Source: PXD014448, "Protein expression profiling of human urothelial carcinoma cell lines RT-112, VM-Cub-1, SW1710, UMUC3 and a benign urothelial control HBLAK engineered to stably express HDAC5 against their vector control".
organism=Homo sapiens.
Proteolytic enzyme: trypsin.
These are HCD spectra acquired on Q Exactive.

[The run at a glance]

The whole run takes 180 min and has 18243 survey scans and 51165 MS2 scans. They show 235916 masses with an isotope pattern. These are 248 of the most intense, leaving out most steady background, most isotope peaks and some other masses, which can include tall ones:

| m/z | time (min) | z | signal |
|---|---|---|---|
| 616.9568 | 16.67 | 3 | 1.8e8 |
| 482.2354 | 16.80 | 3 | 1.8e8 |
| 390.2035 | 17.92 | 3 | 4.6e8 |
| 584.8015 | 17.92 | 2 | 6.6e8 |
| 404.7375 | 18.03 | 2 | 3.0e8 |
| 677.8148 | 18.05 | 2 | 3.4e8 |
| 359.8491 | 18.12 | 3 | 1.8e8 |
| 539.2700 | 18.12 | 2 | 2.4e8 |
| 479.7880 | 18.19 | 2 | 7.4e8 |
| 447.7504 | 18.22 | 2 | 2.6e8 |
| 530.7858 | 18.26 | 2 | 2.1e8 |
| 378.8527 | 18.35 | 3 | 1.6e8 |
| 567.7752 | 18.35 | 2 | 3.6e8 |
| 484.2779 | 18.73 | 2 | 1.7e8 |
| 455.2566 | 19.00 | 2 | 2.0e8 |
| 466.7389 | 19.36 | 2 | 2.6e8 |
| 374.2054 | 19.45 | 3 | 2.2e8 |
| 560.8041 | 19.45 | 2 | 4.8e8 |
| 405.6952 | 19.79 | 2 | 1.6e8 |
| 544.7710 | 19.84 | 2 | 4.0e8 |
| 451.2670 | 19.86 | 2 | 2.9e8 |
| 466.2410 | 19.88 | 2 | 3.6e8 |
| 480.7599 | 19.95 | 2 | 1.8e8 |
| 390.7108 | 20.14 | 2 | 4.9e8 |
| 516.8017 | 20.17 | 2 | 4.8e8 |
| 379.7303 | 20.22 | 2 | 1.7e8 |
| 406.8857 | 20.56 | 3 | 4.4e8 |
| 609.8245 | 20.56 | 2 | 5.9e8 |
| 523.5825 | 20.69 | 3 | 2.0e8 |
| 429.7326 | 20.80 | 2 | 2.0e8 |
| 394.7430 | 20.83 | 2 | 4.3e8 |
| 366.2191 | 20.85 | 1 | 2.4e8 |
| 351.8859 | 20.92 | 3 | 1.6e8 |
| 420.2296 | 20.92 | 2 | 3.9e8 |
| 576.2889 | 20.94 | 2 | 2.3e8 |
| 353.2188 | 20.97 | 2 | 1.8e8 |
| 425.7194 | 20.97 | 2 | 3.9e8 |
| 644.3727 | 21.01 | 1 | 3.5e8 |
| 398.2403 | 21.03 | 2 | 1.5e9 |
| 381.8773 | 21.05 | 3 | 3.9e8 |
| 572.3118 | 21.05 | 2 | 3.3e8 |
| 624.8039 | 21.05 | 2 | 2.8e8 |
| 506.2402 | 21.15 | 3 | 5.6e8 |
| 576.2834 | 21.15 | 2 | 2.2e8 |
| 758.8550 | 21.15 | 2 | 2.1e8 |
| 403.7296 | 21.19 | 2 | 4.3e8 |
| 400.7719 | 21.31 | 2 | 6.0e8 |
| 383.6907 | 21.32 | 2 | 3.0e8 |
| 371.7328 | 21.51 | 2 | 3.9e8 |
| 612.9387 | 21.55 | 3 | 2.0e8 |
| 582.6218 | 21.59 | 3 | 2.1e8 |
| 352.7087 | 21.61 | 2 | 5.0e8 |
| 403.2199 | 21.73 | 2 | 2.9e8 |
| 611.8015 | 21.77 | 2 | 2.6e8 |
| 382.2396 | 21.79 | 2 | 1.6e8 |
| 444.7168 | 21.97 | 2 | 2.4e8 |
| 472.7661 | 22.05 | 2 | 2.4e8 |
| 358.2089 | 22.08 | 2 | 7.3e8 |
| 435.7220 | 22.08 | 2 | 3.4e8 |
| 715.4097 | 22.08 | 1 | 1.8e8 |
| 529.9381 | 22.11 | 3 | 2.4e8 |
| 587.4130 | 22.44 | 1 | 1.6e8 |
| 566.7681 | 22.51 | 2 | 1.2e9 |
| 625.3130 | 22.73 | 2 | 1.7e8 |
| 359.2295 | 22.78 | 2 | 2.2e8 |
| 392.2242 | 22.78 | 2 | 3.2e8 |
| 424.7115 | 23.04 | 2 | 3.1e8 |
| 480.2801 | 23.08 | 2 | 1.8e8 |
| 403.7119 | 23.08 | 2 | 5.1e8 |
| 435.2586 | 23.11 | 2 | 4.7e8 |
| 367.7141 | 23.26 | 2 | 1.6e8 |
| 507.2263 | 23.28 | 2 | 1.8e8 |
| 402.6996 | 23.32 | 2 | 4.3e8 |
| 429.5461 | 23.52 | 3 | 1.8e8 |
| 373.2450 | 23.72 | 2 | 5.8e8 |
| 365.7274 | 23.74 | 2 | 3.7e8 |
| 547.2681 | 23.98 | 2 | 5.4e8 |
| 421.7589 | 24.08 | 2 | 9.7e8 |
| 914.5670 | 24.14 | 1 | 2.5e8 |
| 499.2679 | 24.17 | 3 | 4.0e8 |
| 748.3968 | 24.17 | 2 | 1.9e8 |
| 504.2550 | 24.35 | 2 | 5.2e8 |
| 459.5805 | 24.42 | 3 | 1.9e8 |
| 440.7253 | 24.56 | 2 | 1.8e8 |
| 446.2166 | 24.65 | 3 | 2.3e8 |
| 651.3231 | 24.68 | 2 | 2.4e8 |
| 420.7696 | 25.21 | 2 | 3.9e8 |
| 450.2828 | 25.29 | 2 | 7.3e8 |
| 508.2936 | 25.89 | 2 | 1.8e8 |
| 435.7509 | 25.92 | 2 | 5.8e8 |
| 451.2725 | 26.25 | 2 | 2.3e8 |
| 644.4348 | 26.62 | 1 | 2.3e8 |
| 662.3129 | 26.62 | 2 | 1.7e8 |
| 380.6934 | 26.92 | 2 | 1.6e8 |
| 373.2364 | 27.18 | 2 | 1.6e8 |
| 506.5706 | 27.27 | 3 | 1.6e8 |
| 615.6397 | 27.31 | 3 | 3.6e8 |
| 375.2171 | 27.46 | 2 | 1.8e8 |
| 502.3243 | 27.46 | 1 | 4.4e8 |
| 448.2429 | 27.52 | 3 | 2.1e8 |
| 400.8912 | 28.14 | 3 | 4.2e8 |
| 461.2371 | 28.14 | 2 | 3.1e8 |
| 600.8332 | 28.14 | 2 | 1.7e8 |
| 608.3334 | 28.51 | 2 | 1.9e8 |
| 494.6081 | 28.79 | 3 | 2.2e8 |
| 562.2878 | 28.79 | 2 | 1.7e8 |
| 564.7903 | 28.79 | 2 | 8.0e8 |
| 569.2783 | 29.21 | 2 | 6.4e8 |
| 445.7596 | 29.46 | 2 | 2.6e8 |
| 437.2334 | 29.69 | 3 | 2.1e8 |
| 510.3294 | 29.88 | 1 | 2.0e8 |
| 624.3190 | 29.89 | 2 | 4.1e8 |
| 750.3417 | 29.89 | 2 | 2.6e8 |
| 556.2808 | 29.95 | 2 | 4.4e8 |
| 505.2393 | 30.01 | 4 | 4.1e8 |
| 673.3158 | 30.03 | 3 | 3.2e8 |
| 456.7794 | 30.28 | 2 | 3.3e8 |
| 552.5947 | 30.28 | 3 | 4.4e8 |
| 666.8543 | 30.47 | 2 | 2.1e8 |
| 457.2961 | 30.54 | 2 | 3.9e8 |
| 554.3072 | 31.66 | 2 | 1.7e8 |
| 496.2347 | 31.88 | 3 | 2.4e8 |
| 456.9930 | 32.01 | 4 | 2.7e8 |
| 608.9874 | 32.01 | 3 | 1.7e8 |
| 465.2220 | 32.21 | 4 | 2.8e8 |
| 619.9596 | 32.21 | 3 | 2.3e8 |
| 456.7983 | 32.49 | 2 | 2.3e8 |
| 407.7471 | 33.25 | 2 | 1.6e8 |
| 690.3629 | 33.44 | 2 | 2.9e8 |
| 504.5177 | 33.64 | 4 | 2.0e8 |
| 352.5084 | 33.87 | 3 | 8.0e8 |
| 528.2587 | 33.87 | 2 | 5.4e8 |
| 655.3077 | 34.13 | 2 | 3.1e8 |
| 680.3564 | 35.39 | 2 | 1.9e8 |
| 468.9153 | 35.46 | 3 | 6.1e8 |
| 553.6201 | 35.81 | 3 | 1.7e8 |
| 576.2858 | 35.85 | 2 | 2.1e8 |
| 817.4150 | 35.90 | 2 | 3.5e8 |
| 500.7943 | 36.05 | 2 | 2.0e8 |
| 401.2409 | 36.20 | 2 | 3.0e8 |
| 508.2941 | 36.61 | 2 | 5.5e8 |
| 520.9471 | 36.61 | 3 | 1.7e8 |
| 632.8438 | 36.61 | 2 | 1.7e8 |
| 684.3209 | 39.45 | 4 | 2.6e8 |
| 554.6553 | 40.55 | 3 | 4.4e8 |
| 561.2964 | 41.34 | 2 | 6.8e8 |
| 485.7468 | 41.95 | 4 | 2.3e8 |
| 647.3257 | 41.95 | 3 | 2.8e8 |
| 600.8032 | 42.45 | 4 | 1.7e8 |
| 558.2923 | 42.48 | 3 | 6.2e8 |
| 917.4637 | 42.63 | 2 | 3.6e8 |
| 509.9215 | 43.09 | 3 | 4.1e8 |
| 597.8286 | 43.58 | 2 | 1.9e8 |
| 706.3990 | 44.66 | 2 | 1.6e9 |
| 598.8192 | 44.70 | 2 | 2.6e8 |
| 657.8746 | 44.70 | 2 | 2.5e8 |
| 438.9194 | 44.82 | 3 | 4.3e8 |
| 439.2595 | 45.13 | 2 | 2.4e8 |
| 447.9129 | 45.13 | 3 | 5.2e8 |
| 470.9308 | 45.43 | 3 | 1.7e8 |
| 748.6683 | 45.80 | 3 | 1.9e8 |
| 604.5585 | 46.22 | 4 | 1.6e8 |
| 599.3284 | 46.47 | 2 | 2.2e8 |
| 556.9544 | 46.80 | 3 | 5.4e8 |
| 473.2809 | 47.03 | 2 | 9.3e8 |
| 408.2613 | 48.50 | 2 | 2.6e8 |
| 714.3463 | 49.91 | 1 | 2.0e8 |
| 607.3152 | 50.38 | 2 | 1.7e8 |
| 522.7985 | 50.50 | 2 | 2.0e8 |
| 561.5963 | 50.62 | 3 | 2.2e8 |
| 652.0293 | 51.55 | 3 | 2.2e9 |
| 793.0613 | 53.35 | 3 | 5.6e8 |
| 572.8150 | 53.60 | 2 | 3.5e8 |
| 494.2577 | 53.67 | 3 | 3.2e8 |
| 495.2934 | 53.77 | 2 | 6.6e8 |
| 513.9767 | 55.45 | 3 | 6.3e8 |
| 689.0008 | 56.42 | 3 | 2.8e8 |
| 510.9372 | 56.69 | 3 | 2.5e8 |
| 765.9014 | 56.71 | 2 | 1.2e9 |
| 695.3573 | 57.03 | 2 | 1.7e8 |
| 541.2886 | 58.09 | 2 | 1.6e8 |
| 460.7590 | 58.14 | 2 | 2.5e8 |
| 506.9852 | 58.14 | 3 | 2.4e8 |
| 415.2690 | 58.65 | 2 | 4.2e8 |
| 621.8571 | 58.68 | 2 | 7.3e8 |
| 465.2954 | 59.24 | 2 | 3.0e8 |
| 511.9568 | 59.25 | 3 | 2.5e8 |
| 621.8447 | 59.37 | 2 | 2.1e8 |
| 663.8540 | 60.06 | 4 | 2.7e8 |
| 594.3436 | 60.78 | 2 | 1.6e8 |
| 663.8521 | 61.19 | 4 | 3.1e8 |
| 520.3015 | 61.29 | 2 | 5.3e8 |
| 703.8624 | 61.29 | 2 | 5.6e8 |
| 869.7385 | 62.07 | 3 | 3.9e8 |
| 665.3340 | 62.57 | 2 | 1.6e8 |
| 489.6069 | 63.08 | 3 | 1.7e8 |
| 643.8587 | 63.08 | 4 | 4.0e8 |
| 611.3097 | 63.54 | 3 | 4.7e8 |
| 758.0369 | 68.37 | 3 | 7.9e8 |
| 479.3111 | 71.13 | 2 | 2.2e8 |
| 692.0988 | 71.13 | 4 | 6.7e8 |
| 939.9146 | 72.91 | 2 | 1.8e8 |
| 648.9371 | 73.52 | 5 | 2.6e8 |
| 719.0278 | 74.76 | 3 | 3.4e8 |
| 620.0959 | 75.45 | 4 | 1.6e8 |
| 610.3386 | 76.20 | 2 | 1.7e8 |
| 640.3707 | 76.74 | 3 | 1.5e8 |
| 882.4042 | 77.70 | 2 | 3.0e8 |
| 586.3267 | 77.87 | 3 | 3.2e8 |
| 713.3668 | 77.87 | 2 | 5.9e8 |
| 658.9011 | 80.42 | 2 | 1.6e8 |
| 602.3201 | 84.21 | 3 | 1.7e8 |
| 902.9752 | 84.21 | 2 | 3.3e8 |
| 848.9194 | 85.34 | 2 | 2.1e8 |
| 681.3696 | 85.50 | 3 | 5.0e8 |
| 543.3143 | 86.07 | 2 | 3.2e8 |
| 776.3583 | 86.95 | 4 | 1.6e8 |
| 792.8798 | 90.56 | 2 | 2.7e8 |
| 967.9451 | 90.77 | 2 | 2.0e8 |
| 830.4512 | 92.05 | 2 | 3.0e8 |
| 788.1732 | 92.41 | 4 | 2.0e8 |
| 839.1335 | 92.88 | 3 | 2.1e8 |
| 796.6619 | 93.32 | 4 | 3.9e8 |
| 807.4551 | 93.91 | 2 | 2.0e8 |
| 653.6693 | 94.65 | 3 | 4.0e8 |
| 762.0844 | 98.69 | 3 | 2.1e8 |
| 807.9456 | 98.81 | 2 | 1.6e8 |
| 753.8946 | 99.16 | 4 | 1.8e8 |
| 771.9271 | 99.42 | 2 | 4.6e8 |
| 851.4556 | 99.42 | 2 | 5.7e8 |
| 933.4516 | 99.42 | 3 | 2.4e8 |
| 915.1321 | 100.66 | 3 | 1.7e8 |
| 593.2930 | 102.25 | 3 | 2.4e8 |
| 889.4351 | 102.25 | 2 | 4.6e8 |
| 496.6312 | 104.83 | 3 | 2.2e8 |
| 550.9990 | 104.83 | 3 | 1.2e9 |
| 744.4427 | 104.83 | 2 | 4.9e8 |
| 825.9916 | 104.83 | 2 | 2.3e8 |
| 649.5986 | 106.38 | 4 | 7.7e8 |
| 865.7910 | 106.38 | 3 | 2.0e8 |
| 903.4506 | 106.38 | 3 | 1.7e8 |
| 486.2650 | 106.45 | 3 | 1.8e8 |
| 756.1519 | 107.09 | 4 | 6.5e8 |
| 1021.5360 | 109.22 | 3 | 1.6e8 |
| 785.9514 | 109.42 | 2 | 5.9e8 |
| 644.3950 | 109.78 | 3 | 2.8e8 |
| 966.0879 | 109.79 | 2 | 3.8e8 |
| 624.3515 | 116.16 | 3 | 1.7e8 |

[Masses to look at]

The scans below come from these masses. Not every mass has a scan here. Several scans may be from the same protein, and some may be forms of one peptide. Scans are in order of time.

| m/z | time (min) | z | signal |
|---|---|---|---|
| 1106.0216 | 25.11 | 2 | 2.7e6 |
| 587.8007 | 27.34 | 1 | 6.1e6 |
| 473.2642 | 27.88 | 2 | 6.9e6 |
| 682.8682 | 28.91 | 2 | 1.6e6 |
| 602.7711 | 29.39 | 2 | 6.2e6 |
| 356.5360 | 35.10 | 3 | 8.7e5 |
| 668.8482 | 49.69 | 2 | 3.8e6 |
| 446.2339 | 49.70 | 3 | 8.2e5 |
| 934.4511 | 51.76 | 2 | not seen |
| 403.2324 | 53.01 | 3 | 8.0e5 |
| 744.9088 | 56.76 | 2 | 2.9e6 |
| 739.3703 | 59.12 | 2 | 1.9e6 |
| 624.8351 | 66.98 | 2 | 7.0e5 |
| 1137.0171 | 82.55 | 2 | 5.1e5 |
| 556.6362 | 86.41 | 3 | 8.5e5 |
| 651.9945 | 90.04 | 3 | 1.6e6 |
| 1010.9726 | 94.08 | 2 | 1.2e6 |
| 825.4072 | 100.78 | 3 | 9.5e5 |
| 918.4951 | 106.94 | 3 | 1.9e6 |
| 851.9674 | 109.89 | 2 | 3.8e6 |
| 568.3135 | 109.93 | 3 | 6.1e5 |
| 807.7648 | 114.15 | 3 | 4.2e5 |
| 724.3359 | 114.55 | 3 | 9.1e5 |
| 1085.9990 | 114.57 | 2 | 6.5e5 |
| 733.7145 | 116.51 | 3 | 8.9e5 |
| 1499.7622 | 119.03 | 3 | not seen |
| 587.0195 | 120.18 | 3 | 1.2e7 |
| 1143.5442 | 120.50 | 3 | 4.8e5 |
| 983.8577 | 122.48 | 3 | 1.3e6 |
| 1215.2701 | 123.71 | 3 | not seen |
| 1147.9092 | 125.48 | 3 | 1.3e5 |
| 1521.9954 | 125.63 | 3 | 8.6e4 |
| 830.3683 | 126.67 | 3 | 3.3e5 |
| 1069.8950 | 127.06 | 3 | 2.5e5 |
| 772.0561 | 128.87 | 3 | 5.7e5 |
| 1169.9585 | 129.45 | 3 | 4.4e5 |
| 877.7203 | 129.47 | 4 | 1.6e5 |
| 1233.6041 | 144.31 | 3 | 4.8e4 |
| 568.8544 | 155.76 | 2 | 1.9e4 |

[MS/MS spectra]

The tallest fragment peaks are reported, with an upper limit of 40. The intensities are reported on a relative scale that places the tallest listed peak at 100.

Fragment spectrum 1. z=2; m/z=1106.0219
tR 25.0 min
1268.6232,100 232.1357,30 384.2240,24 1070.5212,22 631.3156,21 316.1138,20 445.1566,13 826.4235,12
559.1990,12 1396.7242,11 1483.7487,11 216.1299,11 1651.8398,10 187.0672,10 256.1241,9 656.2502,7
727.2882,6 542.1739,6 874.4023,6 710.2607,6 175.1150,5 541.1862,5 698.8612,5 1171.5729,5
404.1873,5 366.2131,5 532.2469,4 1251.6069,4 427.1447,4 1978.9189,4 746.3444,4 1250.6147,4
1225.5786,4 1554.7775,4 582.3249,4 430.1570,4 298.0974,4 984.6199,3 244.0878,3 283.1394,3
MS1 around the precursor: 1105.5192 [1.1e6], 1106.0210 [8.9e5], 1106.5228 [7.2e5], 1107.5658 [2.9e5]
Sequence: [Carbamyl]-SGEENPASKPTPVQDVQGDGR
Certainty: 0.80
Protein: Platelet-activating factor acetylhydrolase IB subunit alpha1 (PAFAH1B3, Q15102), if the peptide is right
Peak assignments:
283.1394	internal-NPA
316.1138	internal-GEE
384.2240	internal-PASK
404.1873	y4+
430.1570	internal-GEEN
532.2469	y5+
582.3249	internal-PASKPT
631.3156	y6+
698.8612	y13++
746.3444	y7+
826.4235	y16++
874.4023	y8+
1070.5212	y10+
1171.5729	y11+
1250.6147	y12-H2O+
1251.6069	y12-NH3+
1268.6232	y12+
1396.7242	y13+
1483.7487	y14+
1554.7775	y15+
1651.8398	y16+

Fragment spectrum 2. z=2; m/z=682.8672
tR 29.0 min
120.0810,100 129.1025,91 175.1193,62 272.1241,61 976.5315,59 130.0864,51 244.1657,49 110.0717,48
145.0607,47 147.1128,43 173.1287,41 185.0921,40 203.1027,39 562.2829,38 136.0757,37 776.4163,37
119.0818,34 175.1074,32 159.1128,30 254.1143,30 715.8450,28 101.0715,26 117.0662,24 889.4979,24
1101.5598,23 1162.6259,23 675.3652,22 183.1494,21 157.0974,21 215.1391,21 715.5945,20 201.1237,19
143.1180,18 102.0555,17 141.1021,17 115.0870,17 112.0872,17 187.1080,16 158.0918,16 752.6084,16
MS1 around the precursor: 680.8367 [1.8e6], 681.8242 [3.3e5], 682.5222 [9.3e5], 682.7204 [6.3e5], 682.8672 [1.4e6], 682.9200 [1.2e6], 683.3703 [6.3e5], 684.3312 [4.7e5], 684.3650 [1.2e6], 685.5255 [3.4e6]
Sequence: TTSVSLTIGSSSPK
Certainty: 0.99
Protein: Palladin (PALLD, Q8WX93)
Peak assignments:
129.1025	y1-H2O+
130.0864	y1-NH3+
147.1128	y1+
175.1074	a2+
185.0921	b2-H2O+
203.1027	b2+
244.1657	y2+
272.1241	b3-H2O+
562.2829	y6+
675.3652	y7+
776.4163	y8+
889.4979	y9+
976.5315	y10+
1162.6259	y12+

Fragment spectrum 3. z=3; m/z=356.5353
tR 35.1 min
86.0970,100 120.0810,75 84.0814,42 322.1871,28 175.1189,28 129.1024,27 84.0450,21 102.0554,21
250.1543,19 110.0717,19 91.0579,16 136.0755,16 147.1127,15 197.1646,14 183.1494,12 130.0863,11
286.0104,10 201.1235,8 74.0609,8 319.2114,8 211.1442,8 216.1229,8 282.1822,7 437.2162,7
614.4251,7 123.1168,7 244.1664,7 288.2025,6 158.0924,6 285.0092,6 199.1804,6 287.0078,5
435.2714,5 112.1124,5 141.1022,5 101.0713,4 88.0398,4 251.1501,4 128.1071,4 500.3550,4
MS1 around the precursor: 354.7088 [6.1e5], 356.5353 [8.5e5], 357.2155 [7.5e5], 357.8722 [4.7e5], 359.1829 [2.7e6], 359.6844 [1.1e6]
Sequence: KILFEDFR
Certainty: 0.90
Protein: Prolyl 3-hydroxylase OGFOD1 (OGFOD1, Q8N543)
Peak assignments:
84.0450	imm(E-H2O)
84.0814	imm(K-NH3)
86.0970	imm(L/I)
88.0398	imm(D)
102.0554	imm(E)
120.0810	imm(F)
158.0924	y1-NH3+
175.1189	y1+
322.1871	y2+
437.2162	y3+

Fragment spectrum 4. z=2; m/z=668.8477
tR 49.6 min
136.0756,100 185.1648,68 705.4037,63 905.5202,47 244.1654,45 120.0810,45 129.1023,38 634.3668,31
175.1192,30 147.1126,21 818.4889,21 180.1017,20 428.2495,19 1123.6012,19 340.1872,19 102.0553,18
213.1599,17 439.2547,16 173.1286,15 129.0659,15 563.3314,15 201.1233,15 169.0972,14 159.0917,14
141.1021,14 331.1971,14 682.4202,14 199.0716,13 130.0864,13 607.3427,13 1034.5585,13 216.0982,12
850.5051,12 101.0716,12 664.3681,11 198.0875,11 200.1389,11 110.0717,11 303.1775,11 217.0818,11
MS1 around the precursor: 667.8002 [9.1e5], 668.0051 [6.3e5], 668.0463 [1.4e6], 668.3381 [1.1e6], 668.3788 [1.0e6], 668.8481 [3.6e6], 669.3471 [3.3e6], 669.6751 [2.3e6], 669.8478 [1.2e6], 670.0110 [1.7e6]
Sequence: AGSSESIAAFIQR
Certainty: 0.99
Protein: Large proline-rich protein BAG6 (BAG6, P46379)
Peak assignments:
101.0716	a2+
102.0553	imm(E)
120.0810	imm(F)
129.0659	b2+
175.1192	y1+
198.0875	b3-H2O+
216.0982	b3+
303.1775	y2+
563.3314	y4+
634.3668	y5+
705.4037	y6+
818.4889	y7+
905.5202	y8+
1034.5585	y9+

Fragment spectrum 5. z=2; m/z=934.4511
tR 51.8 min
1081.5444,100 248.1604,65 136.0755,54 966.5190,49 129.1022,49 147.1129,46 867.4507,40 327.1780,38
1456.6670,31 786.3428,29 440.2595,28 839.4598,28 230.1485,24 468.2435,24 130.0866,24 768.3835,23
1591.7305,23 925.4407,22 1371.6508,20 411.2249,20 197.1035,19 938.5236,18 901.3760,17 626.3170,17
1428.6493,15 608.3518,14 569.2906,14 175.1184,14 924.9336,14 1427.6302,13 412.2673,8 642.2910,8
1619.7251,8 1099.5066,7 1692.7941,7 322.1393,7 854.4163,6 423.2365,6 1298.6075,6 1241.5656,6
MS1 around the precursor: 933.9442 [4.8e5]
Sequence: [Carbamyl]-AGRLPAC[Carbamidomethyl]VVDC[Carbamidomethyl]GTGYTK
Certainty: 0.85
Protein: Actin-related protein 3 (ACTR3, P61158)
Peak assignments:
129.1022	y1-H2O+
130.0866	y1-NH3+
136.0755	imm(Y)
147.1129	y1+
230.1485	y2-H2O+
248.1604	y2+
322.1393	internal-TGY
411.2249	y3+
468.2435	y4+
569.2906	y5+
626.3170	y6+
642.2910	internal-PAC[Carbamidomethyl]VVD
786.3428	y7+
901.3760	y8+
925.4407	prec-H2O++
1099.5066	y10+
1427.6302	y13+

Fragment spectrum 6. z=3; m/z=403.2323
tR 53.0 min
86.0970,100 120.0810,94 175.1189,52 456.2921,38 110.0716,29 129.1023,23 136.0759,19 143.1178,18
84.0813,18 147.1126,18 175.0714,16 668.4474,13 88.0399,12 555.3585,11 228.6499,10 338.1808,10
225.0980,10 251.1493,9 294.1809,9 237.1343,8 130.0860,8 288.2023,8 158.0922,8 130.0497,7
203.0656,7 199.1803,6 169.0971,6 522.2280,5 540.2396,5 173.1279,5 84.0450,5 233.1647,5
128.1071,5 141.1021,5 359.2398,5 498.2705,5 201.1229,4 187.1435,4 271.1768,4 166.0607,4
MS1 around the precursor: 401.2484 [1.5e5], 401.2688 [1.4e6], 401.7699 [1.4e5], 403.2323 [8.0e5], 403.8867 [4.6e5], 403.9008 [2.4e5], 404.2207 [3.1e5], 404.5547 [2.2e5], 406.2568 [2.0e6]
Sequence: DSLSHLVPALR
Certainty: 0.99
Protein: Integrator complex subunit 4 (INTS4, Q96HW7)
Peak assignments:
86.0970	imm(L/I)
88.0399	a1+
110.0716	imm(H)
141.1021	internal-PA-CO
158.0922	y1-NH3+
169.0971	internal-PA
173.1279	internal-SL-CO
175.0714	a2+
175.1189	y1+
201.1229	internal-SL
203.0656	b2+
225.0980	internal-SH
228.6499	y4++
251.1493	internal-HL
271.1768	y2-NH3+
288.2023	y2+
338.1808	internal-LSH
359.2398	y3+
456.2921	y4+
522.2280	b5-H2O+
540.2396	b5+
555.3585	y5+
668.4474	y6+

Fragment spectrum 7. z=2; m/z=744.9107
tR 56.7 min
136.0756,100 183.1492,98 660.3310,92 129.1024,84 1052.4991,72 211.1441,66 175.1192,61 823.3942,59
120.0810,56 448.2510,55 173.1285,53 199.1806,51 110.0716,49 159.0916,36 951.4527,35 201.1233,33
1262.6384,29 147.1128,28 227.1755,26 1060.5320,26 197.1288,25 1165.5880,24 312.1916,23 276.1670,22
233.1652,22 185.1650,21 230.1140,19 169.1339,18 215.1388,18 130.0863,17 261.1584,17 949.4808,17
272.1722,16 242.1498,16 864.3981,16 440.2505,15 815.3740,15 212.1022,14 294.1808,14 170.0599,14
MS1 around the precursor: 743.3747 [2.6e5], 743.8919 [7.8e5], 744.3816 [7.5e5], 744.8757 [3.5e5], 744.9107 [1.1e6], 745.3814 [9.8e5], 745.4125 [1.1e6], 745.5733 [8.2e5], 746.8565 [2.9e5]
Sequence: LLPLTQYPDSSVR
Certainty: 0.99
Protein: Protein HGH1 homolog (HGH1, Q9BTY7)
Peak assignments:
136.0756	imm(Y)
175.1192	y1+
183.1492	internal-LP-CO
197.1288	internal-LT-H2O
199.1806	a2+
211.1441	internal-LP
212.1022	internal-TQ-H2O
215.1388	internal-LT
227.1755	b2+
230.1140	internal-TQ
294.1808	internal-PLT-H2O
312.1916	internal-PLT
440.2505	internal-PLTQ
448.2510	y4+
660.3310	y6+
823.3942	y7+
951.4527	y8+
1052.4991	y9+
1165.5880	y10+
1262.6384	y11+

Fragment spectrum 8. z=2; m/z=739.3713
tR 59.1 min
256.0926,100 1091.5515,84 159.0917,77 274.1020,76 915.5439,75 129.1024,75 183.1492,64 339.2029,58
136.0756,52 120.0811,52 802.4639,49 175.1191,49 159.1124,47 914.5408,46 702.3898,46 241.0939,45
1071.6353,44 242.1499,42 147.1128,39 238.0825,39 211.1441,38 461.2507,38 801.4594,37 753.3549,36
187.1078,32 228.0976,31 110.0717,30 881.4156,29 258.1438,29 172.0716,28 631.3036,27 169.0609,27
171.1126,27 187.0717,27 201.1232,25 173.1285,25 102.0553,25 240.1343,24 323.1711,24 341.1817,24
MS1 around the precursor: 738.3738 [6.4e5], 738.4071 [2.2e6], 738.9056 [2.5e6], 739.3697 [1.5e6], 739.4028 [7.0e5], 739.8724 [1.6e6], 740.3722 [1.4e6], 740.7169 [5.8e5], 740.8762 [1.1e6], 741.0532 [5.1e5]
Sequence: EGSLPLQYEWQK
Certainty: 0.99
Protein: Coxsackievirus and adenovirus receptor (CXADR, P78310)
Peak assignments:
102.0553	a1+
129.1024	y1-H2O+
136.0756	imm(Y)
147.1128	y1+
159.0917	imm(W)
169.0609	b2-H2O+
187.0717	b2+
256.0926	b3-H2O+
258.1438	y2-NH3+
274.1020	b3+
339.2029	internal-PLQ
461.2507	y3+
753.3549	y5+
881.4156	y6+
1091.5515	y8+

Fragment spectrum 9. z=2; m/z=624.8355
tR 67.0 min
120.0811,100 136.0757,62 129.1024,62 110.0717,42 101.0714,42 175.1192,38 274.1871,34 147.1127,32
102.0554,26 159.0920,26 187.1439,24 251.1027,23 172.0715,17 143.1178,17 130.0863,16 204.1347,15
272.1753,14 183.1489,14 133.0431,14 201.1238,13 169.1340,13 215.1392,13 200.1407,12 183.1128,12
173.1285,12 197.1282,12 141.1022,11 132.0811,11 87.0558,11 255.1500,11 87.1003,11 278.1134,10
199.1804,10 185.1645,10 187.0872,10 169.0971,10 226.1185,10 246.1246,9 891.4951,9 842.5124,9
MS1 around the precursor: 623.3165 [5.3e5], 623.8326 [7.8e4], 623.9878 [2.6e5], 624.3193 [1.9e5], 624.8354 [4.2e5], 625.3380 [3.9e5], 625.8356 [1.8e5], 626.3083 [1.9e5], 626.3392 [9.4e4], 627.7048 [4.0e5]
Sequence: DYQQVLLDVR
Certainty: 0.65
Protein: TBC1 domain family member 20 (TBC1D20, Q96BZ9), if the peptide is right
Peak assignments:
101.0714	imm(Q)
136.0757	imm(Y)
175.1192	y1+
251.1027	a2+
274.1871	y2+
842.5124	y7+

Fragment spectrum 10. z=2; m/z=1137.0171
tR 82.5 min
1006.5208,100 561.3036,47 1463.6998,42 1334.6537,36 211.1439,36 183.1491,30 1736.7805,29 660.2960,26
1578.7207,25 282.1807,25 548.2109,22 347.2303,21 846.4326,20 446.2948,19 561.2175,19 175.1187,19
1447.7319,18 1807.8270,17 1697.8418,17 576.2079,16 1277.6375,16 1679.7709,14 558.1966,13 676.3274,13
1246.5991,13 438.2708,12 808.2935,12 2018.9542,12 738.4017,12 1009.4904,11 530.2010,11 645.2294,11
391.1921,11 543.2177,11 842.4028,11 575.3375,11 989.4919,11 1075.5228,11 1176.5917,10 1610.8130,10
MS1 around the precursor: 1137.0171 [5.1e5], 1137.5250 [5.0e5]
Sequence: N[Deamidated]GSC[Carbamidomethyl]GVSYIAQEPGNYEVSIK
Certainty: 0.85
Protein: Filamin-B (FLNB, O75369)
Peak assignments:
347.2303	y3+
446.2948	y4+
548.2109	a6+
558.1966	b6-H2O+
575.3375	y5+
576.2079	b6+
645.2294	b7-H2O+
660.2960	internal-PGNYEV
738.4017	y6+
808.2935	b8-H2O+
989.4919	y9-NH3+
1006.5208	y9+
1246.5991	y11-NH3+
1334.6537	y12+
1447.7319	y13+
1610.8130	y14+
1697.8418	y15+

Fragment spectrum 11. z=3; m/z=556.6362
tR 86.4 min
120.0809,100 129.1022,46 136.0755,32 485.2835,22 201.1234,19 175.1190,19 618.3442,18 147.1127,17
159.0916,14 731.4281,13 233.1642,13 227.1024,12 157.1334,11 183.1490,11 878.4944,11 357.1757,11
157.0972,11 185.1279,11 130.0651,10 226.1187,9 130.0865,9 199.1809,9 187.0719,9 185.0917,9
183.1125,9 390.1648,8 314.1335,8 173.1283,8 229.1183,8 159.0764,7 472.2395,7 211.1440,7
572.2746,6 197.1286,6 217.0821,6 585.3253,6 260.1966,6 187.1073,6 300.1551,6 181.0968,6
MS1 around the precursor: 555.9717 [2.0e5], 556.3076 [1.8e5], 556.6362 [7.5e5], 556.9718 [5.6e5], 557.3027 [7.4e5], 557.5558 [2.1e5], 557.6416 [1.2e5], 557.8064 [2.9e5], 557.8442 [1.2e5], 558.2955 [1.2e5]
Sequence: SPEYLSLFIDDKLK
Certainty: 0.99
Protein: Cullin-3 (CUL3, Q13618)
Peak assignments:
120.0809	imm(F)
129.1022	y1-H2O+
130.0865	y1-NH3+
136.0755	imm(Y)
147.1127	y1+
157.0972	a2+
173.1283	internal-LS-CO
183.1125	internal-LS-H2O
185.0917	b2+
201.1234	internal-LS
227.1024	internal-PE
229.1183	internal-ID
260.1966	y2+
314.1335	b3+
390.1648	internal-PEY
472.2395	internal-IDDK
572.2746	b5-H2O+
618.3442	y5+
731.4281	y6+
878.4944	y7+

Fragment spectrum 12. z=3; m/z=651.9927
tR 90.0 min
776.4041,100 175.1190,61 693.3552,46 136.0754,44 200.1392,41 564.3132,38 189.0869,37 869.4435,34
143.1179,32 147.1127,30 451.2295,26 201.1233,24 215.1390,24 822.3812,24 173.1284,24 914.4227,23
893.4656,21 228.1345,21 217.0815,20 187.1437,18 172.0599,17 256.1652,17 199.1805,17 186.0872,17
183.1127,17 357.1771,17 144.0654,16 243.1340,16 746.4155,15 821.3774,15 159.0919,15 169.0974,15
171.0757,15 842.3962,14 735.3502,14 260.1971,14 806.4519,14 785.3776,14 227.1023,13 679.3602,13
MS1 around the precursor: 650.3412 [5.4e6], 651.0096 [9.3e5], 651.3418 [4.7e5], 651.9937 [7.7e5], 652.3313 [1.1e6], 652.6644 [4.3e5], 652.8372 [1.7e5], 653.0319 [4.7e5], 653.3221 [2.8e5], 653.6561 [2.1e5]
Sequence: SESIRPDEFSLEIFER
Certainty: 0.99
Protein: 1-phosphatidylinositol 4,5-bisphosphate phosphodiesterase beta-3 (PLCB3, Q01970)
Peak assignments:
175.1190	y1+
189.0869	a2+
217.0815	b2+
451.2295	y3+
564.3132	y4+
693.3552	y5+
785.3776	b7+
869.4435	y14++
893.4656	y7+
914.4227	b8+

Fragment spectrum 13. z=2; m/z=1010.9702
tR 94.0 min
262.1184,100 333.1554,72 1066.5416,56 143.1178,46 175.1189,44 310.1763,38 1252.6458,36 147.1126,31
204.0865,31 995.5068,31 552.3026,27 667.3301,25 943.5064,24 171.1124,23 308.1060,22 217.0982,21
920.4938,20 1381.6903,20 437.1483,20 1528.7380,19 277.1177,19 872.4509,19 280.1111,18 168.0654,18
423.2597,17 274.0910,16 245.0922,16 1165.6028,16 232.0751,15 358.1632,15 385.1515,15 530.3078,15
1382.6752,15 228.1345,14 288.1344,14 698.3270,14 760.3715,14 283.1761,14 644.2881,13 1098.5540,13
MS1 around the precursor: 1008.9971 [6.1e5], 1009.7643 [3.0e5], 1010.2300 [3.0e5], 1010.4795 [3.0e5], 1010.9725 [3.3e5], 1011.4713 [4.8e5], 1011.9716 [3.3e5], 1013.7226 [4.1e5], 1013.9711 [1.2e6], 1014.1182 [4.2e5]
Sequence: FNAC[Carbamidomethyl]FESVATNIDEIYK
Certainty: 0.99
Protein: Structural maintenance of chromosomes protein 1A (SMC1A, Q14683)
Peak assignments:
143.1178	internal-VA-CO
147.1126	y1+
171.1124	internal-VA
228.1345	internal-NI
232.0751	internal-AC[Carbamidomethyl]
245.0922	b2-NH3+
262.1184	b2+
277.1177	internal-FE
280.1111	internal-C[Carbamidomethyl]F-CO
308.1060	internal-C[Carbamidomethyl]F
310.1763	y2+
333.1554	b3+
358.1632	internal-IDE
423.2597	y3+
437.1483	internal-C[Carbamidomethyl]FE
552.3026	y4+
667.3301	y5+
995.5068	y8+
1066.5416	y9+
1165.6028	y10+
1252.6458	y11+
1381.6903	y12+

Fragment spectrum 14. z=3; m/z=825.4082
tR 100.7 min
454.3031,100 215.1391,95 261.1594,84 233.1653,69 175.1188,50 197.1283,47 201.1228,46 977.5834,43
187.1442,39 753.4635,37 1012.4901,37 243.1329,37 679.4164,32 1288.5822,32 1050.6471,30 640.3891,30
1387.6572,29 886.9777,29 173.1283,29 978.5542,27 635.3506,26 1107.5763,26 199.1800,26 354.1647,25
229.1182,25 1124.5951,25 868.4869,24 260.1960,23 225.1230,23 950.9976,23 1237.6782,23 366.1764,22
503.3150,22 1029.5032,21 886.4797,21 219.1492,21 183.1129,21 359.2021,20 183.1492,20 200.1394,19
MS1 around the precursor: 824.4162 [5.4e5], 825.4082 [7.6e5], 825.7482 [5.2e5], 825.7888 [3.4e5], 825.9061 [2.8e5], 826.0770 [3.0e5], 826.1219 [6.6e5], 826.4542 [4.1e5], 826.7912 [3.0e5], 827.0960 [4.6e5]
Sequence: none found

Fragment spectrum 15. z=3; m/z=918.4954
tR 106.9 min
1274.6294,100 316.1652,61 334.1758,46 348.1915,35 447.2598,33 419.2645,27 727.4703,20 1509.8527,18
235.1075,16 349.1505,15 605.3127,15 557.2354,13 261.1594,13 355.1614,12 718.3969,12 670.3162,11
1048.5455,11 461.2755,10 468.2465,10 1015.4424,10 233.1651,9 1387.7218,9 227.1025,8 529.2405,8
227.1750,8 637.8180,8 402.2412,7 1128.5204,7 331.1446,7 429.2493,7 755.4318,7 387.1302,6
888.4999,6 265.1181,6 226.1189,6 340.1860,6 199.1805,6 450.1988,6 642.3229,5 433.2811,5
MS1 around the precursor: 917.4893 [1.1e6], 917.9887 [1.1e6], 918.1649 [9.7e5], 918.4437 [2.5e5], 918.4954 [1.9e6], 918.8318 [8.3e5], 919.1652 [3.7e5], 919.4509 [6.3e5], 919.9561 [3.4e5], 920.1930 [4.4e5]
Sequence: unassigned

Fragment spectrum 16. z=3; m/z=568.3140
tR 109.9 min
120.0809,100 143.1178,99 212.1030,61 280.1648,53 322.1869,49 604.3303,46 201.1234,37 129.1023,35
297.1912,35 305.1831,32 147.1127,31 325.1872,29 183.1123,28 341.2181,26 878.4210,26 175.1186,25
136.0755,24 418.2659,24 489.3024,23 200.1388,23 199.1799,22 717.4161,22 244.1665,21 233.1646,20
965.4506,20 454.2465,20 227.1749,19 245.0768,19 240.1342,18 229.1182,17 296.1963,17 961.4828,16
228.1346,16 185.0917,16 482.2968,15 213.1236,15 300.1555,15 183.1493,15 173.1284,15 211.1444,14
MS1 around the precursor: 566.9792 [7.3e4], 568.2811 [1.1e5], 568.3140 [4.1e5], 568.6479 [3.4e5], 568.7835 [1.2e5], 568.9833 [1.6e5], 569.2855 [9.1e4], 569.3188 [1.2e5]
Sequence: APSIIFIDELDAIGTK
Certainty: 0.99
Protein: 26S proteasome regulatory subunit 6A (PSMC3, P17980)
Peak assignments:
120.0809	imm(F)
129.1023	y1-H2O+
147.1127	y1+
201.1234	y4-NH3++
228.1346	a3+
300.1555	internal-LDA
305.1831	y3+
418.2659	y4+
482.2968	b5+
489.3024	y5+
604.3303	y6+
717.4161	y7+
961.4828	y9+

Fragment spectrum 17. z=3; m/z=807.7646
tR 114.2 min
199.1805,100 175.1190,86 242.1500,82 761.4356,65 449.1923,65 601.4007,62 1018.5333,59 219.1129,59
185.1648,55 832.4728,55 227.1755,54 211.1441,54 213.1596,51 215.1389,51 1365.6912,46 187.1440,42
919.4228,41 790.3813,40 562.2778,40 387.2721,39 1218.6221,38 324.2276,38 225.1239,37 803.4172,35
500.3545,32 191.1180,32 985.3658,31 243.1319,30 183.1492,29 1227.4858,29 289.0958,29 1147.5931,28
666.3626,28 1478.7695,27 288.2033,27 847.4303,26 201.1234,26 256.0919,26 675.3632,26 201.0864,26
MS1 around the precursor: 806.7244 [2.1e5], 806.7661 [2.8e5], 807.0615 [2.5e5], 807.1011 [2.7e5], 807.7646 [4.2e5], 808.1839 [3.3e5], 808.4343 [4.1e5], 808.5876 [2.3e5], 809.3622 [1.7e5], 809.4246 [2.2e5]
Sequence: FALC[Carbamidomethyl]QPLLLFSSLQHGYSLAR
Certainty: 0.90
Protein: TBC1 domain family member 24 (TBC1D24, Q9ULP9)
Peak assignments:
175.1190	y1+
191.1180	a2+
219.1129	b2+
324.2276	internal-PLL
666.3626	y6+
803.4172	y7+
1218.6221	y11+
1365.6912	y12+
1478.7695	y13+

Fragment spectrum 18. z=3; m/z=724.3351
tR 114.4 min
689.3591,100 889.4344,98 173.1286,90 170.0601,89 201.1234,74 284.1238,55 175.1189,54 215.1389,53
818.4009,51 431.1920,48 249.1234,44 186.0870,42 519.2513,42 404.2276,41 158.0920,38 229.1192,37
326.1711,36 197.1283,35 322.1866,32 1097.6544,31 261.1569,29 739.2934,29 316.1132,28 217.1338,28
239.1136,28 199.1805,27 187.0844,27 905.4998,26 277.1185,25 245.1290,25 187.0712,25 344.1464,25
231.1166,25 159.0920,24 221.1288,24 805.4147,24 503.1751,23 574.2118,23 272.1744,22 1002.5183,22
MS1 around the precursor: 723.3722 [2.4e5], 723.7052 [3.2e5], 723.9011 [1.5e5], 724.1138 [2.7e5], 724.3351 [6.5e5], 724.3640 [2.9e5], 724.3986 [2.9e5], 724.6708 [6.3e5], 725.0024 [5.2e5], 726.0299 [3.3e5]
Sequence: EFEDAFPADFIAEGIDQTR
Certainty: 0.99
Protein: Isoleucine--tRNA ligase, cytoplasmic (IARS1, P41252)
Peak assignments:
158.0920	y1-NH3+
175.1189	y1+
249.1234	a2+
277.1185	b2+
284.1238	internal-PAD
316.1132	internal-EDA
404.2276	y3+
431.1920	internal-DAFP
503.1751	b4-H2O+
519.2513	y4+
574.2118	b5-H2O+
689.3591	y6+
739.2934	b6+
818.4009	y7+
889.4344	y8+
1002.5183	y9+

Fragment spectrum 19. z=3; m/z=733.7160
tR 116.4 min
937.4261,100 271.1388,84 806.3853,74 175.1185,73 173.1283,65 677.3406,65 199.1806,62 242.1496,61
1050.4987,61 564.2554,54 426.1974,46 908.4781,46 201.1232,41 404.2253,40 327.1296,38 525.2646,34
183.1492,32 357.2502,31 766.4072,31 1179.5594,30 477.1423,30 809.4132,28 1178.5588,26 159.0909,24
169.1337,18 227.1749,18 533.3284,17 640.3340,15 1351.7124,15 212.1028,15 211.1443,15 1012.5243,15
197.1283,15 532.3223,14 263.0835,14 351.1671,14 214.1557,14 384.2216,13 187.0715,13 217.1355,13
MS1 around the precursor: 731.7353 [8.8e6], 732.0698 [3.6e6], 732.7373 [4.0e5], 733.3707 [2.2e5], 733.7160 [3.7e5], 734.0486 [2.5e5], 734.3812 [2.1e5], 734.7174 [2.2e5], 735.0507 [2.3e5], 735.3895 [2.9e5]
Sequence: AAQLPNDVVLQIMELC[Carbamidomethyl]GATR
Certainty: 0.99
Protein: RalBP1-associated Eps domain-containing protein 1 (REPS1, Q96D71)
Peak assignments:
175.1185	y1+
183.1492	internal-LP-CO
211.1443	internal-LP
212.1028	internal-PN
214.1557	internal-QL-CO
242.1496	internal-QL
271.1388	b3+
327.1296	internal-PND
384.2216	b4+
404.2253	y4+
426.1974	internal-PNDV
525.2646	internal-PNDVV
564.2554	y5+
677.3406	y6+
806.3853	y7+
809.4132	b8+
908.4781	b9+
937.4261	y8+
1050.4987	y9+
1178.5588	y10+
1179.5594	y10+ iso1

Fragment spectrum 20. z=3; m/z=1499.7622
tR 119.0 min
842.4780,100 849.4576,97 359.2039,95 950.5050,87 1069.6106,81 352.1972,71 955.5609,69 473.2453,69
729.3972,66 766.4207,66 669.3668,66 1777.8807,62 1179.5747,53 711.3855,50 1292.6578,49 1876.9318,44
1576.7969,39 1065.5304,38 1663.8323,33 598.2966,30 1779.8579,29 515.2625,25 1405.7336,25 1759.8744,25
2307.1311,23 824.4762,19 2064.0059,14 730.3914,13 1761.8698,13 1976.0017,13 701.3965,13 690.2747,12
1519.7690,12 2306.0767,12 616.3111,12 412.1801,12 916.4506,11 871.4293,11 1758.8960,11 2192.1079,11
Sequence: QVPFHLHINLELLEC[Carbamidomethyl]VYLVSAM[Oxidation]LLEIPYMAAHESDARR selected as M+3
Certainty: 0.25
Lower-ranked matches: QVPFHLHINLELLEC[Carbamidomethyl]VYLVSAMLLEIPYM[Oxidation]AAHESDARR selected as M+3, probability 0.25
The peaks do not settle the modification site.
Protein: Eukaryotic translation initiation factor 3 subunit C (EIF3C, Q99613) (or a close relative), if the peptide is right
Peak assignments, taking the likeliest candidate:
842.4780	b14++
871.4293	y15-NH3++
1761.8698	y30++

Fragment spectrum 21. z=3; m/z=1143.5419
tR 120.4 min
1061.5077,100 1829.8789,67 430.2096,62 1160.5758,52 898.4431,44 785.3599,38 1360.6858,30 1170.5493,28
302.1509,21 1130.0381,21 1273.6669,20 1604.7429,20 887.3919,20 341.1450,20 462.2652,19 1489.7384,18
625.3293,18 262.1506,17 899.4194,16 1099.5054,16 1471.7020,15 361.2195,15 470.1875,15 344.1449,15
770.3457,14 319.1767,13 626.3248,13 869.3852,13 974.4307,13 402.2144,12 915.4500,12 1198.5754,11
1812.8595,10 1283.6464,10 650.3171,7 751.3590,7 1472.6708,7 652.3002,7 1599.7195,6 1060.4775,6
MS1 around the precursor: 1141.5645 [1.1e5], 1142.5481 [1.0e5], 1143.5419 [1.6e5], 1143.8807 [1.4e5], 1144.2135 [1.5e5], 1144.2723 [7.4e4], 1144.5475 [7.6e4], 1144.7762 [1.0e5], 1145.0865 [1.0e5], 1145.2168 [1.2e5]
Sequence: EDVLGC[Carbamidomethyl]NVSPVPGFQPQDESLVYLC[Carbamidomethyl]YTVSR
Certainty: 0.99
Protein: BOS complex subunit NOMO1 (NOMO1, Q15155) (or a close relative)
Peak assignments:
262.1506	y2+
302.1509	internal-PGF
341.1450	internal-PQD
344.1449	b3+
361.2195	y3+
430.2096	internal-VLGC[Carbamidomethyl]
462.2652	y4+
470.1875	internal-PQDE
625.3293	y5+
626.3248	internal-PVPGFQ
785.3599	y6+
869.3852	b8-H2O+
887.3919	b8+
898.4431	y7+
915.4500	y15++
974.4307	b9+
1061.5077	y8+
1130.0381	y19++
1160.5758	y9+
1170.5493	b11+
1273.6669	y10+
1360.6858	y11+
1471.7020	b14+
1489.7384	y12+
1599.7195	b15+
1604.7429	y13+
1812.8595	y15-NH3+
1829.8789	y15+

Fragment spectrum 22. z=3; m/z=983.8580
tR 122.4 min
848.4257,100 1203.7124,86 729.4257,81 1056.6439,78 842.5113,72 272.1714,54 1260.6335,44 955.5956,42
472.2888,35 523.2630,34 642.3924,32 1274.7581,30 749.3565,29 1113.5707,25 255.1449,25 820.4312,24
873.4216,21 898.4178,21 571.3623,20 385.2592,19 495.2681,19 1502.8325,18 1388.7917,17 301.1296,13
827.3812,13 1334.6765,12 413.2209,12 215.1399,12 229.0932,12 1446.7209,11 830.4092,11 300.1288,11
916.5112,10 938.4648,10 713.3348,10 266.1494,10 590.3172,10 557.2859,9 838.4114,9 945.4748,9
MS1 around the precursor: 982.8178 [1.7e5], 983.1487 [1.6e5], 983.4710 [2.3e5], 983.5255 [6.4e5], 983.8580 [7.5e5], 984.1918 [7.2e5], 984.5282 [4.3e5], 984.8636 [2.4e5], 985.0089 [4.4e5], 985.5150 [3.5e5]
Sequence: no confident match

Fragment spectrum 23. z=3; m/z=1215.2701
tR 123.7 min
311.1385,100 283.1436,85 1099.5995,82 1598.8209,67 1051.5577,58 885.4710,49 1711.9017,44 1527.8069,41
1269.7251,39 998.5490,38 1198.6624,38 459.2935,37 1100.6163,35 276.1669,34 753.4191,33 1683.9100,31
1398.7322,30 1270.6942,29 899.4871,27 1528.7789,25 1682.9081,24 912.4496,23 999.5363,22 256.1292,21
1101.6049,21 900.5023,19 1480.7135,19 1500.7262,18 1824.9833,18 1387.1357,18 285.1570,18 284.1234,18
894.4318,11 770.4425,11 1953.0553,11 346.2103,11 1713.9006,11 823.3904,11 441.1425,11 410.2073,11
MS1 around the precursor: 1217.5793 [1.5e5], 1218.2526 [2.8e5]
Sequence: GFDPLLNLVLDGTIEYMRDPDDQYKLTEDTR selected as M+1
Certainty: 0.50
Lower-ranked matches: SKSVPGALDKDSLEETEESIDALVSSQLSTNTHR, probability 0.05
More than one peptide fits the precursor and some of the fragments.
Protein: U6 snRNA-associated Sm-like protein LSm7 (LSM7, Q9UK45), if the peptide is right
Peak assignments, taking the likeliest candidate:
276.1669	y2+
1387.1357	y23++
1480.7135	y12+
1500.7262	y25++

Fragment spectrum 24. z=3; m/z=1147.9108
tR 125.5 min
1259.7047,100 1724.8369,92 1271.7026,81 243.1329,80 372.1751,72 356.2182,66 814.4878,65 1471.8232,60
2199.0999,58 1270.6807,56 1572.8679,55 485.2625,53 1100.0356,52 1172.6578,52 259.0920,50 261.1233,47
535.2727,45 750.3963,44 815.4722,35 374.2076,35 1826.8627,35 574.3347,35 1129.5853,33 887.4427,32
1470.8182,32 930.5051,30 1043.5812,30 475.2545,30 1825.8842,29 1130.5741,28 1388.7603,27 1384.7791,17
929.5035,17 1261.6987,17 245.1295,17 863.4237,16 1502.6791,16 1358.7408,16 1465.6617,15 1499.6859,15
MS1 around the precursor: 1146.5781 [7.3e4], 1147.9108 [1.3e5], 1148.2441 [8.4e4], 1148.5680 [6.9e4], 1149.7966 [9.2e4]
Sequence: LLEELEDTWLPYLTPKDDEFYQQWQLK selected as M+1
Certainty: 0.90
Protein: Alpha-ketoglutarate-dependent dioxygenase FTO (FTO, Q9C0B1)
Peak assignments:
356.2182	b3+
372.1751	internal-LEE
374.2076	internal-LPY
475.2545	internal-PYLT
485.2625	b4+
574.3347	y4+
1100.0356	y17++
1499.6859	y11+
1724.8369	y13+
1825.8842	y14+
2199.0999	y17+

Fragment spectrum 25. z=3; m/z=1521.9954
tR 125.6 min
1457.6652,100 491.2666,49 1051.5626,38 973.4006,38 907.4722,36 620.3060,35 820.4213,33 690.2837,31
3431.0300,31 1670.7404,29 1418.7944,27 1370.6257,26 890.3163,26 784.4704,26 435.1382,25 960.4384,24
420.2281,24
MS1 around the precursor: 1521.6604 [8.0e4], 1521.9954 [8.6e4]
Sequence: VYGGC[Carbamidomethyl]LC[Carbamidomethyl]YGPPIEN[Deamidated]GFYYDMYLEEGGVSSNDFSSLEALC[Carbamidomethyl]K selected as M+2
Certainty: 0.40
Lower-ranked matches: VYGGC[Carbamidomethyl]LC[Carbamidomethyl]YGPPIENGFYYDMYLEEGGVSSNDFSSLEALC[Carbamidomethyl]K selected as M+3, probability 0.20
Either deamidation, or the instrument picked a heavier isotope.
Protein: Threonine--tRNA ligase 1, cytoplasmic (TARS1, P26639), if the peptide is right
Peak assignments, taking the likeliest candidate:
420.2281	y3+
491.2666	y4+
620.3060	y5+
820.4213	y7+
907.4722	y8+
973.4006	b8+
1370.6257	y12+
1457.6652	y13+
1670.7404	y16+

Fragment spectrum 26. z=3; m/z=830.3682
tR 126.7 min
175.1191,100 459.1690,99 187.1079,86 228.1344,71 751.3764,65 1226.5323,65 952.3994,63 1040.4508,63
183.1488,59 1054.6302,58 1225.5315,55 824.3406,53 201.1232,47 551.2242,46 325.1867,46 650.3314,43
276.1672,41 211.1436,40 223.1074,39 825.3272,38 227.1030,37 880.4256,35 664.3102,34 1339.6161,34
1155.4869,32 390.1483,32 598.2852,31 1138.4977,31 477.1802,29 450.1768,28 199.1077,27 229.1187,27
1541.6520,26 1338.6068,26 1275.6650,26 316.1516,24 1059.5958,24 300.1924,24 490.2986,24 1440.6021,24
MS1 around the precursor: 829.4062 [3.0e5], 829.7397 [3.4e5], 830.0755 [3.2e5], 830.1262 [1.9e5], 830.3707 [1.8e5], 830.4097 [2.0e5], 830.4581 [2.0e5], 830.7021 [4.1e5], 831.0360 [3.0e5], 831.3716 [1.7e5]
Sequence: C[Pyro-carbamidomethyl]FVSFPLNTGDLDC[Carbamidomethyl]ETC[Carbamidomethyl]TITR
Certainty: 0.70
Protein: Transmembrane protein 126A (TMEM126A, Q9H061), if the peptide is right
Peak assignments:
175.1191	y1+
276.1672	y2+
325.1867	internal-PLN
390.1483	b3+
459.1690	b4-H2O+
477.1802	b4+
490.2986	y4+
598.2852	internal-PLNTGD
650.3314	y5+
751.3764	y6+
880.4256	y7+
1040.4508	y8+
1155.4869	y9+
1440.6021	y12+
1541.6520	y13+

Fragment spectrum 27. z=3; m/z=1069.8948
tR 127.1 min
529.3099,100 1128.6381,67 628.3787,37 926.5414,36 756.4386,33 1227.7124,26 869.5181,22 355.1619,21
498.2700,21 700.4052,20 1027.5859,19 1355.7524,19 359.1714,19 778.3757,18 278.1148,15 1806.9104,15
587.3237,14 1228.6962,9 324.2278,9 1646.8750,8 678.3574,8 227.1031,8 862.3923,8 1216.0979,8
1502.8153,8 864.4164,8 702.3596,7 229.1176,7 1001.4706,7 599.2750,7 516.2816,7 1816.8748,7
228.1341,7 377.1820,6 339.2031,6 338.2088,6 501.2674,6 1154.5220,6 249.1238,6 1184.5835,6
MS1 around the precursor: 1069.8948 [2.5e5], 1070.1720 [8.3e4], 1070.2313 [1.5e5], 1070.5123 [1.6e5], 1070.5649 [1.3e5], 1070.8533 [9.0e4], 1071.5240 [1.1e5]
Sequence: FTQPLLPAFTVWC[Carbamidomethyl]GSFQVTTGLQVPSAVR
Certainty: 0.99
Protein: Fibronectin type III and SPRY domain-containing protein 1 (FSD1, Q9BTV5)
Peak assignments:
228.1341	internal-QV
249.1238	b2+
324.2278	internal-PLL
339.2031	internal-QPL
359.1714	b3-H2O+
377.1820	b3+
516.2816	internal-PAFTV
529.3099	y5+
587.3237	b5+
628.3787	y6+
700.4052	b6+
702.3596	internal-PAFTVW
756.4386	y7+
869.5181	y8+
926.5414	y9+
1027.5859	y10+
1128.6381	y11+
1227.7124	y12+
1355.7524	y13+
1502.8153	y14+
1646.8750	y16+
1806.9104	y17+

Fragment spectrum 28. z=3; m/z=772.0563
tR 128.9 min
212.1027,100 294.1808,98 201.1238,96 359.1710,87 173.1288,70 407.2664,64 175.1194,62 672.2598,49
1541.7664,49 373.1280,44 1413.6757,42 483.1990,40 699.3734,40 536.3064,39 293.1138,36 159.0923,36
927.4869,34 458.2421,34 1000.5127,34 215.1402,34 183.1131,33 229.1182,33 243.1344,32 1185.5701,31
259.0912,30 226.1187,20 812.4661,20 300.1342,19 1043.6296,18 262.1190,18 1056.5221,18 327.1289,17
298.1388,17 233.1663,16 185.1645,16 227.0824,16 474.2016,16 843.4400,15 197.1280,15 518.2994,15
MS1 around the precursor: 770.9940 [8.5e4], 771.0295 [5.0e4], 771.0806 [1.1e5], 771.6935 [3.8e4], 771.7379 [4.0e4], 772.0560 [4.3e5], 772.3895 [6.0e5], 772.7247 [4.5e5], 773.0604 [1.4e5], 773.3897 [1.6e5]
Sequence: ISDPNFVKDLEEDLYELFK
Certainty: 0.99
Protein: Phosphatidylinositol 4-kinase type 2-alpha (PI4K2A, Q9BTU6)
Peak assignments:
173.1288	a2+
183.1131	b2-H2O+
201.1238	b2+
212.1027	internal-PN
215.1402	internal-LE-CO
229.1182	internal-DL
243.1344	internal-LE
259.0912	internal-EE
262.1190	internal-NF
293.1138	internal-YE
294.1808	y2+
298.1388	b3-H2O+
327.1289	internal-DPN
359.1710	internal-PNF
407.2664	y3+
458.2421	internal-PNFV
474.2016	internal-DPNF
518.2994	y4-H2O+
536.3064	y4+
699.3734	y5+
812.4661	y6+
927.4869	y7+
1056.5221	y8+
1185.5701	y9+
1413.6757	y11+
1541.7664	y12+

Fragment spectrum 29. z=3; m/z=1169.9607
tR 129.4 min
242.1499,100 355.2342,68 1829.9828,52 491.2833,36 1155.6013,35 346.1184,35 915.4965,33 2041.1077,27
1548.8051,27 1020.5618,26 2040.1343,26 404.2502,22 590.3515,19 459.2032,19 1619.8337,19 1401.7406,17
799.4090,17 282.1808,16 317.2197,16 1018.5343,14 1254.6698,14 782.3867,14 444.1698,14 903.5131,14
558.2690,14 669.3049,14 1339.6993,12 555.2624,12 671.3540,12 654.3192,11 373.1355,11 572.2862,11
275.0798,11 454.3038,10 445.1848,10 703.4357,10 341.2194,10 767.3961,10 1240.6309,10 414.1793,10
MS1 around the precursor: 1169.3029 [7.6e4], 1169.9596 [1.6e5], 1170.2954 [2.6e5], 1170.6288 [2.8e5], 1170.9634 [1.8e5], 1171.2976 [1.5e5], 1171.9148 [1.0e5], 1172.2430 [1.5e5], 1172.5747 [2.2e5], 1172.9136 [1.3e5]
Sequence: LQLVC[Carbamidomethyl]NALLAQEDPLPLAFFVHDAEIVSSLGK
Certainty: 0.99
Protein: Notchless protein homolog 1 (NLE1, Q9NVX2)
Peak assignments:
242.1499	b2+
275.0798	internal-C[Carbamidomethyl]N
282.1808	internal-PLA
317.2197	y3+
341.2194	internal-QLV
346.1184	internal-C[Carbamidomethyl]NA
355.2342	b3+
373.1355	internal-QED
404.2502	y4+
444.1698	internal-AQED
445.1848	internal-VC[Carbamidomethyl]NA
454.3038	b4+
459.2032	internal-C[Carbamidomethyl]NAL
491.2833	y5+
590.3515	y6+
703.4357	y7+
782.3867	b7-NH3+
799.4090	b7+
903.5131	y9+
915.4965	y17++
1018.5343	y10+
1020.5618	y19++
1155.6013	y11+
1254.6698	y12+
1401.7406	y13+
1548.8051	y14+
1619.8337	y15+
1829.9828	y17+
2040.1343	y19+

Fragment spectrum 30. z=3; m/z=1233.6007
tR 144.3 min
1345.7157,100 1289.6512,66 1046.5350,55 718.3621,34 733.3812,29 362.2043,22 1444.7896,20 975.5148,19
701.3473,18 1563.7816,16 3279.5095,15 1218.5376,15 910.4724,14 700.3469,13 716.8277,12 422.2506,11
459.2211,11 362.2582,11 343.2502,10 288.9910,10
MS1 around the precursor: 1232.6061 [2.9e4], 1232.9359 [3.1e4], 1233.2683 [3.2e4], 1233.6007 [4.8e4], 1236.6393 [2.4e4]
Sequence: YWGTPIPLWVSDDFEEVVC[Carbamidomethyl]IGSVAELEELSGAK selected as M+3
Certainty: 0.60
Protein: Isoleucine--tRNA ligase, cytoplasmic (IARS1, P41252), if the peptide is right
Peak assignments:
362.2043	y4+
700.3469	b6-H2O+
701.3473	b6-H2O+ iso1
718.3621	b6+
733.3812	y7+
910.4724	b8-H2O+
975.5148	y9+
1046.5350	y10+
1289.6512	y13+

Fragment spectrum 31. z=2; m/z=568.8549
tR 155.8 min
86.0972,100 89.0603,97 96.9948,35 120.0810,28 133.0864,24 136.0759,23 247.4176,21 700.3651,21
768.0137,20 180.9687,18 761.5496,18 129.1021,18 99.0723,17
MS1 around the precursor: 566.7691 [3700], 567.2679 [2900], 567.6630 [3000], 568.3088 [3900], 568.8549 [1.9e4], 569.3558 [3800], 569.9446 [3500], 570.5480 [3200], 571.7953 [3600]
Sequence: KILLNIEHR selected as M+1
Certainty: 0.55
Protein: Serine/threonine-protein kinase mTOR (MTOR, P42345), if the peptide is right
Peak assignments:
86.0972	imm(L/I)

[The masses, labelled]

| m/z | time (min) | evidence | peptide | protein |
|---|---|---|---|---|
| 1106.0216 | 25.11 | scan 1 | [Carbamyl]-SGEENPASKPTPVQDVQGDGR (uncertain) | PAFAH1B3, if the peptide is right |
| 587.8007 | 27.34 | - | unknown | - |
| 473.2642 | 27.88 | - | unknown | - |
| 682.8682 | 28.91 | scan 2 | TTSVSLTIGSSSPK | PALLD |
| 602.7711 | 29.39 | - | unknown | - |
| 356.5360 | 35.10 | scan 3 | KILFEDFR | OGFOD1 |
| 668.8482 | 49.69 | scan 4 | AGSSESIAAFIQR | BAG6 |
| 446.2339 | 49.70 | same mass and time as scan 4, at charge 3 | AGSSESIAAFIQR | BAG6 |
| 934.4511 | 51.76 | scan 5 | [Carbamyl]-AGRLPAC[Carbamidomethyl]VVDC[Carbamidomethyl]GTGYTK | ACTR3 |
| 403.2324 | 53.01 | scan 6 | DSLSHLVPALR | INTS4 |
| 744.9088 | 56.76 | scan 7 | LLPLTQYPDSSVR | HGH1 |
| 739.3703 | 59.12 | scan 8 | EGSLPLQYEWQK | CXADR |
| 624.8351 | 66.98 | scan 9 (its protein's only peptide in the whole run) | DYQQVLLDVR (uncertain) | TBC1D20, if the peptide is right (rests on one peptide) |
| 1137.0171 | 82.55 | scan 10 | N[Deamidated]GSC[Carbamidomethyl]GVSYIAQEPGNYEVSIK | FLNB |
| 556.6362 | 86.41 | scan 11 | SPEYLSLFIDDKLK | CUL3 |
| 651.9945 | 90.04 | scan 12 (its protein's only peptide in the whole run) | SESIRPDEFSLEIFER | PLCB3 (rests on one peptide) |
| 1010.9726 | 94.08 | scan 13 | FNAC[Carbamidomethyl]FESVATNIDEIYK | SMC1A |
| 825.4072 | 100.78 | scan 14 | unknown | - |
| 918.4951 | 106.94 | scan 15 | unknown | - |
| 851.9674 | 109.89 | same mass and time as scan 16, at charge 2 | APSIIFIDELDAIGTK | PSMC3 |
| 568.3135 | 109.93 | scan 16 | APSIIFIDELDAIGTK | PSMC3 |
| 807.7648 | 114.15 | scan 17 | FALC[Carbamidomethyl]QPLLLFSSLQHGYSLAR | TBC1D24 |
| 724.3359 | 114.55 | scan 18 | EFEDAFPADFIAEGIDQTR | IARS1 |
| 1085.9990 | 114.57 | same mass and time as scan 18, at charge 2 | EFEDAFPADFIAEGIDQTR | IARS1 |
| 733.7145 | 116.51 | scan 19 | AAQLPNDVVLQIMELC[Carbamidomethyl]GATR | REPS1 |
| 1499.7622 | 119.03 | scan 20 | QVPFHLHINLELLEC[Carbamidomethyl]VYLVSAM[Oxidation]LLEIPYMAAHESDARR selected as M+3 (only a guess) | EIF3C (or a close relative), if the peptide is right |
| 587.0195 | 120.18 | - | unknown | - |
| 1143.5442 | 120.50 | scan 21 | EDVLGC[Carbamidomethyl]NVSPVPGFQPQDESLVYLC[Carbamidomethyl]YTVSR | NOMO1 (or a close relative) |
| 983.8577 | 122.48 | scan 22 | unknown | - |
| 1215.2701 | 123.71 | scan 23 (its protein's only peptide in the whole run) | GFDPLLNLVLDGTIEYMRDPDDQYKLTEDTR selected as M+1 (only a guess) | LSM7, if the peptide is right (rests on one peptide) |
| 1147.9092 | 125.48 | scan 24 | LLEELEDTWLPYLTPKDDEFYQQWQLK selected as M+1 | FTO |
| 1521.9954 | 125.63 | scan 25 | VYGGC[Carbamidomethyl]LC[Carbamidomethyl]YGPPIEN[Deamidated]GFYYDMYLEEGGVSSNDFSSLEALC[Carbamidomethyl]K selected as M+2 (only a guess) | TARS1, if the peptide is right |
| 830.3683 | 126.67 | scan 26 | C[Pyro-carbamidomethyl]FVSFPLNTGDLDC[Carbamidomethyl]ETC[Carbamidomethyl]TITR (uncertain) | TMEM126A, if the peptide is right |
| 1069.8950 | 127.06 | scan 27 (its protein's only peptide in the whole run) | FTQPLLPAFTVWC[Carbamidomethyl]GSFQVTTGLQVPSAVR | FSD1 (rests on one peptide) |
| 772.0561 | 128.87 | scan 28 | ISDPNFVKDLEEDLYELFK | PI4K2A |
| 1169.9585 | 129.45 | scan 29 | LQLVC[Carbamidomethyl]NALLAQEDPLPLAFFVHDAEIVSSLGK | NLE1 |
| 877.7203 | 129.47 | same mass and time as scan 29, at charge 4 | LQLVC[Carbamidomethyl]NALLAQEDPLPLAFFVHDAEIVSSLGK | NLE1 |
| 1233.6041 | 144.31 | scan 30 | YWGTPIPLWVSDDFEEVVC[Carbamidomethyl]IGSVAELEELSGAK selected as M+3 (uncertain) | IARS1, if the peptide is right |
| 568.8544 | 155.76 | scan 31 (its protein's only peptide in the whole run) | KILLNIEHR selected as M+1 (uncertain) | MTOR, if the peptide is right (rests on one peptide) |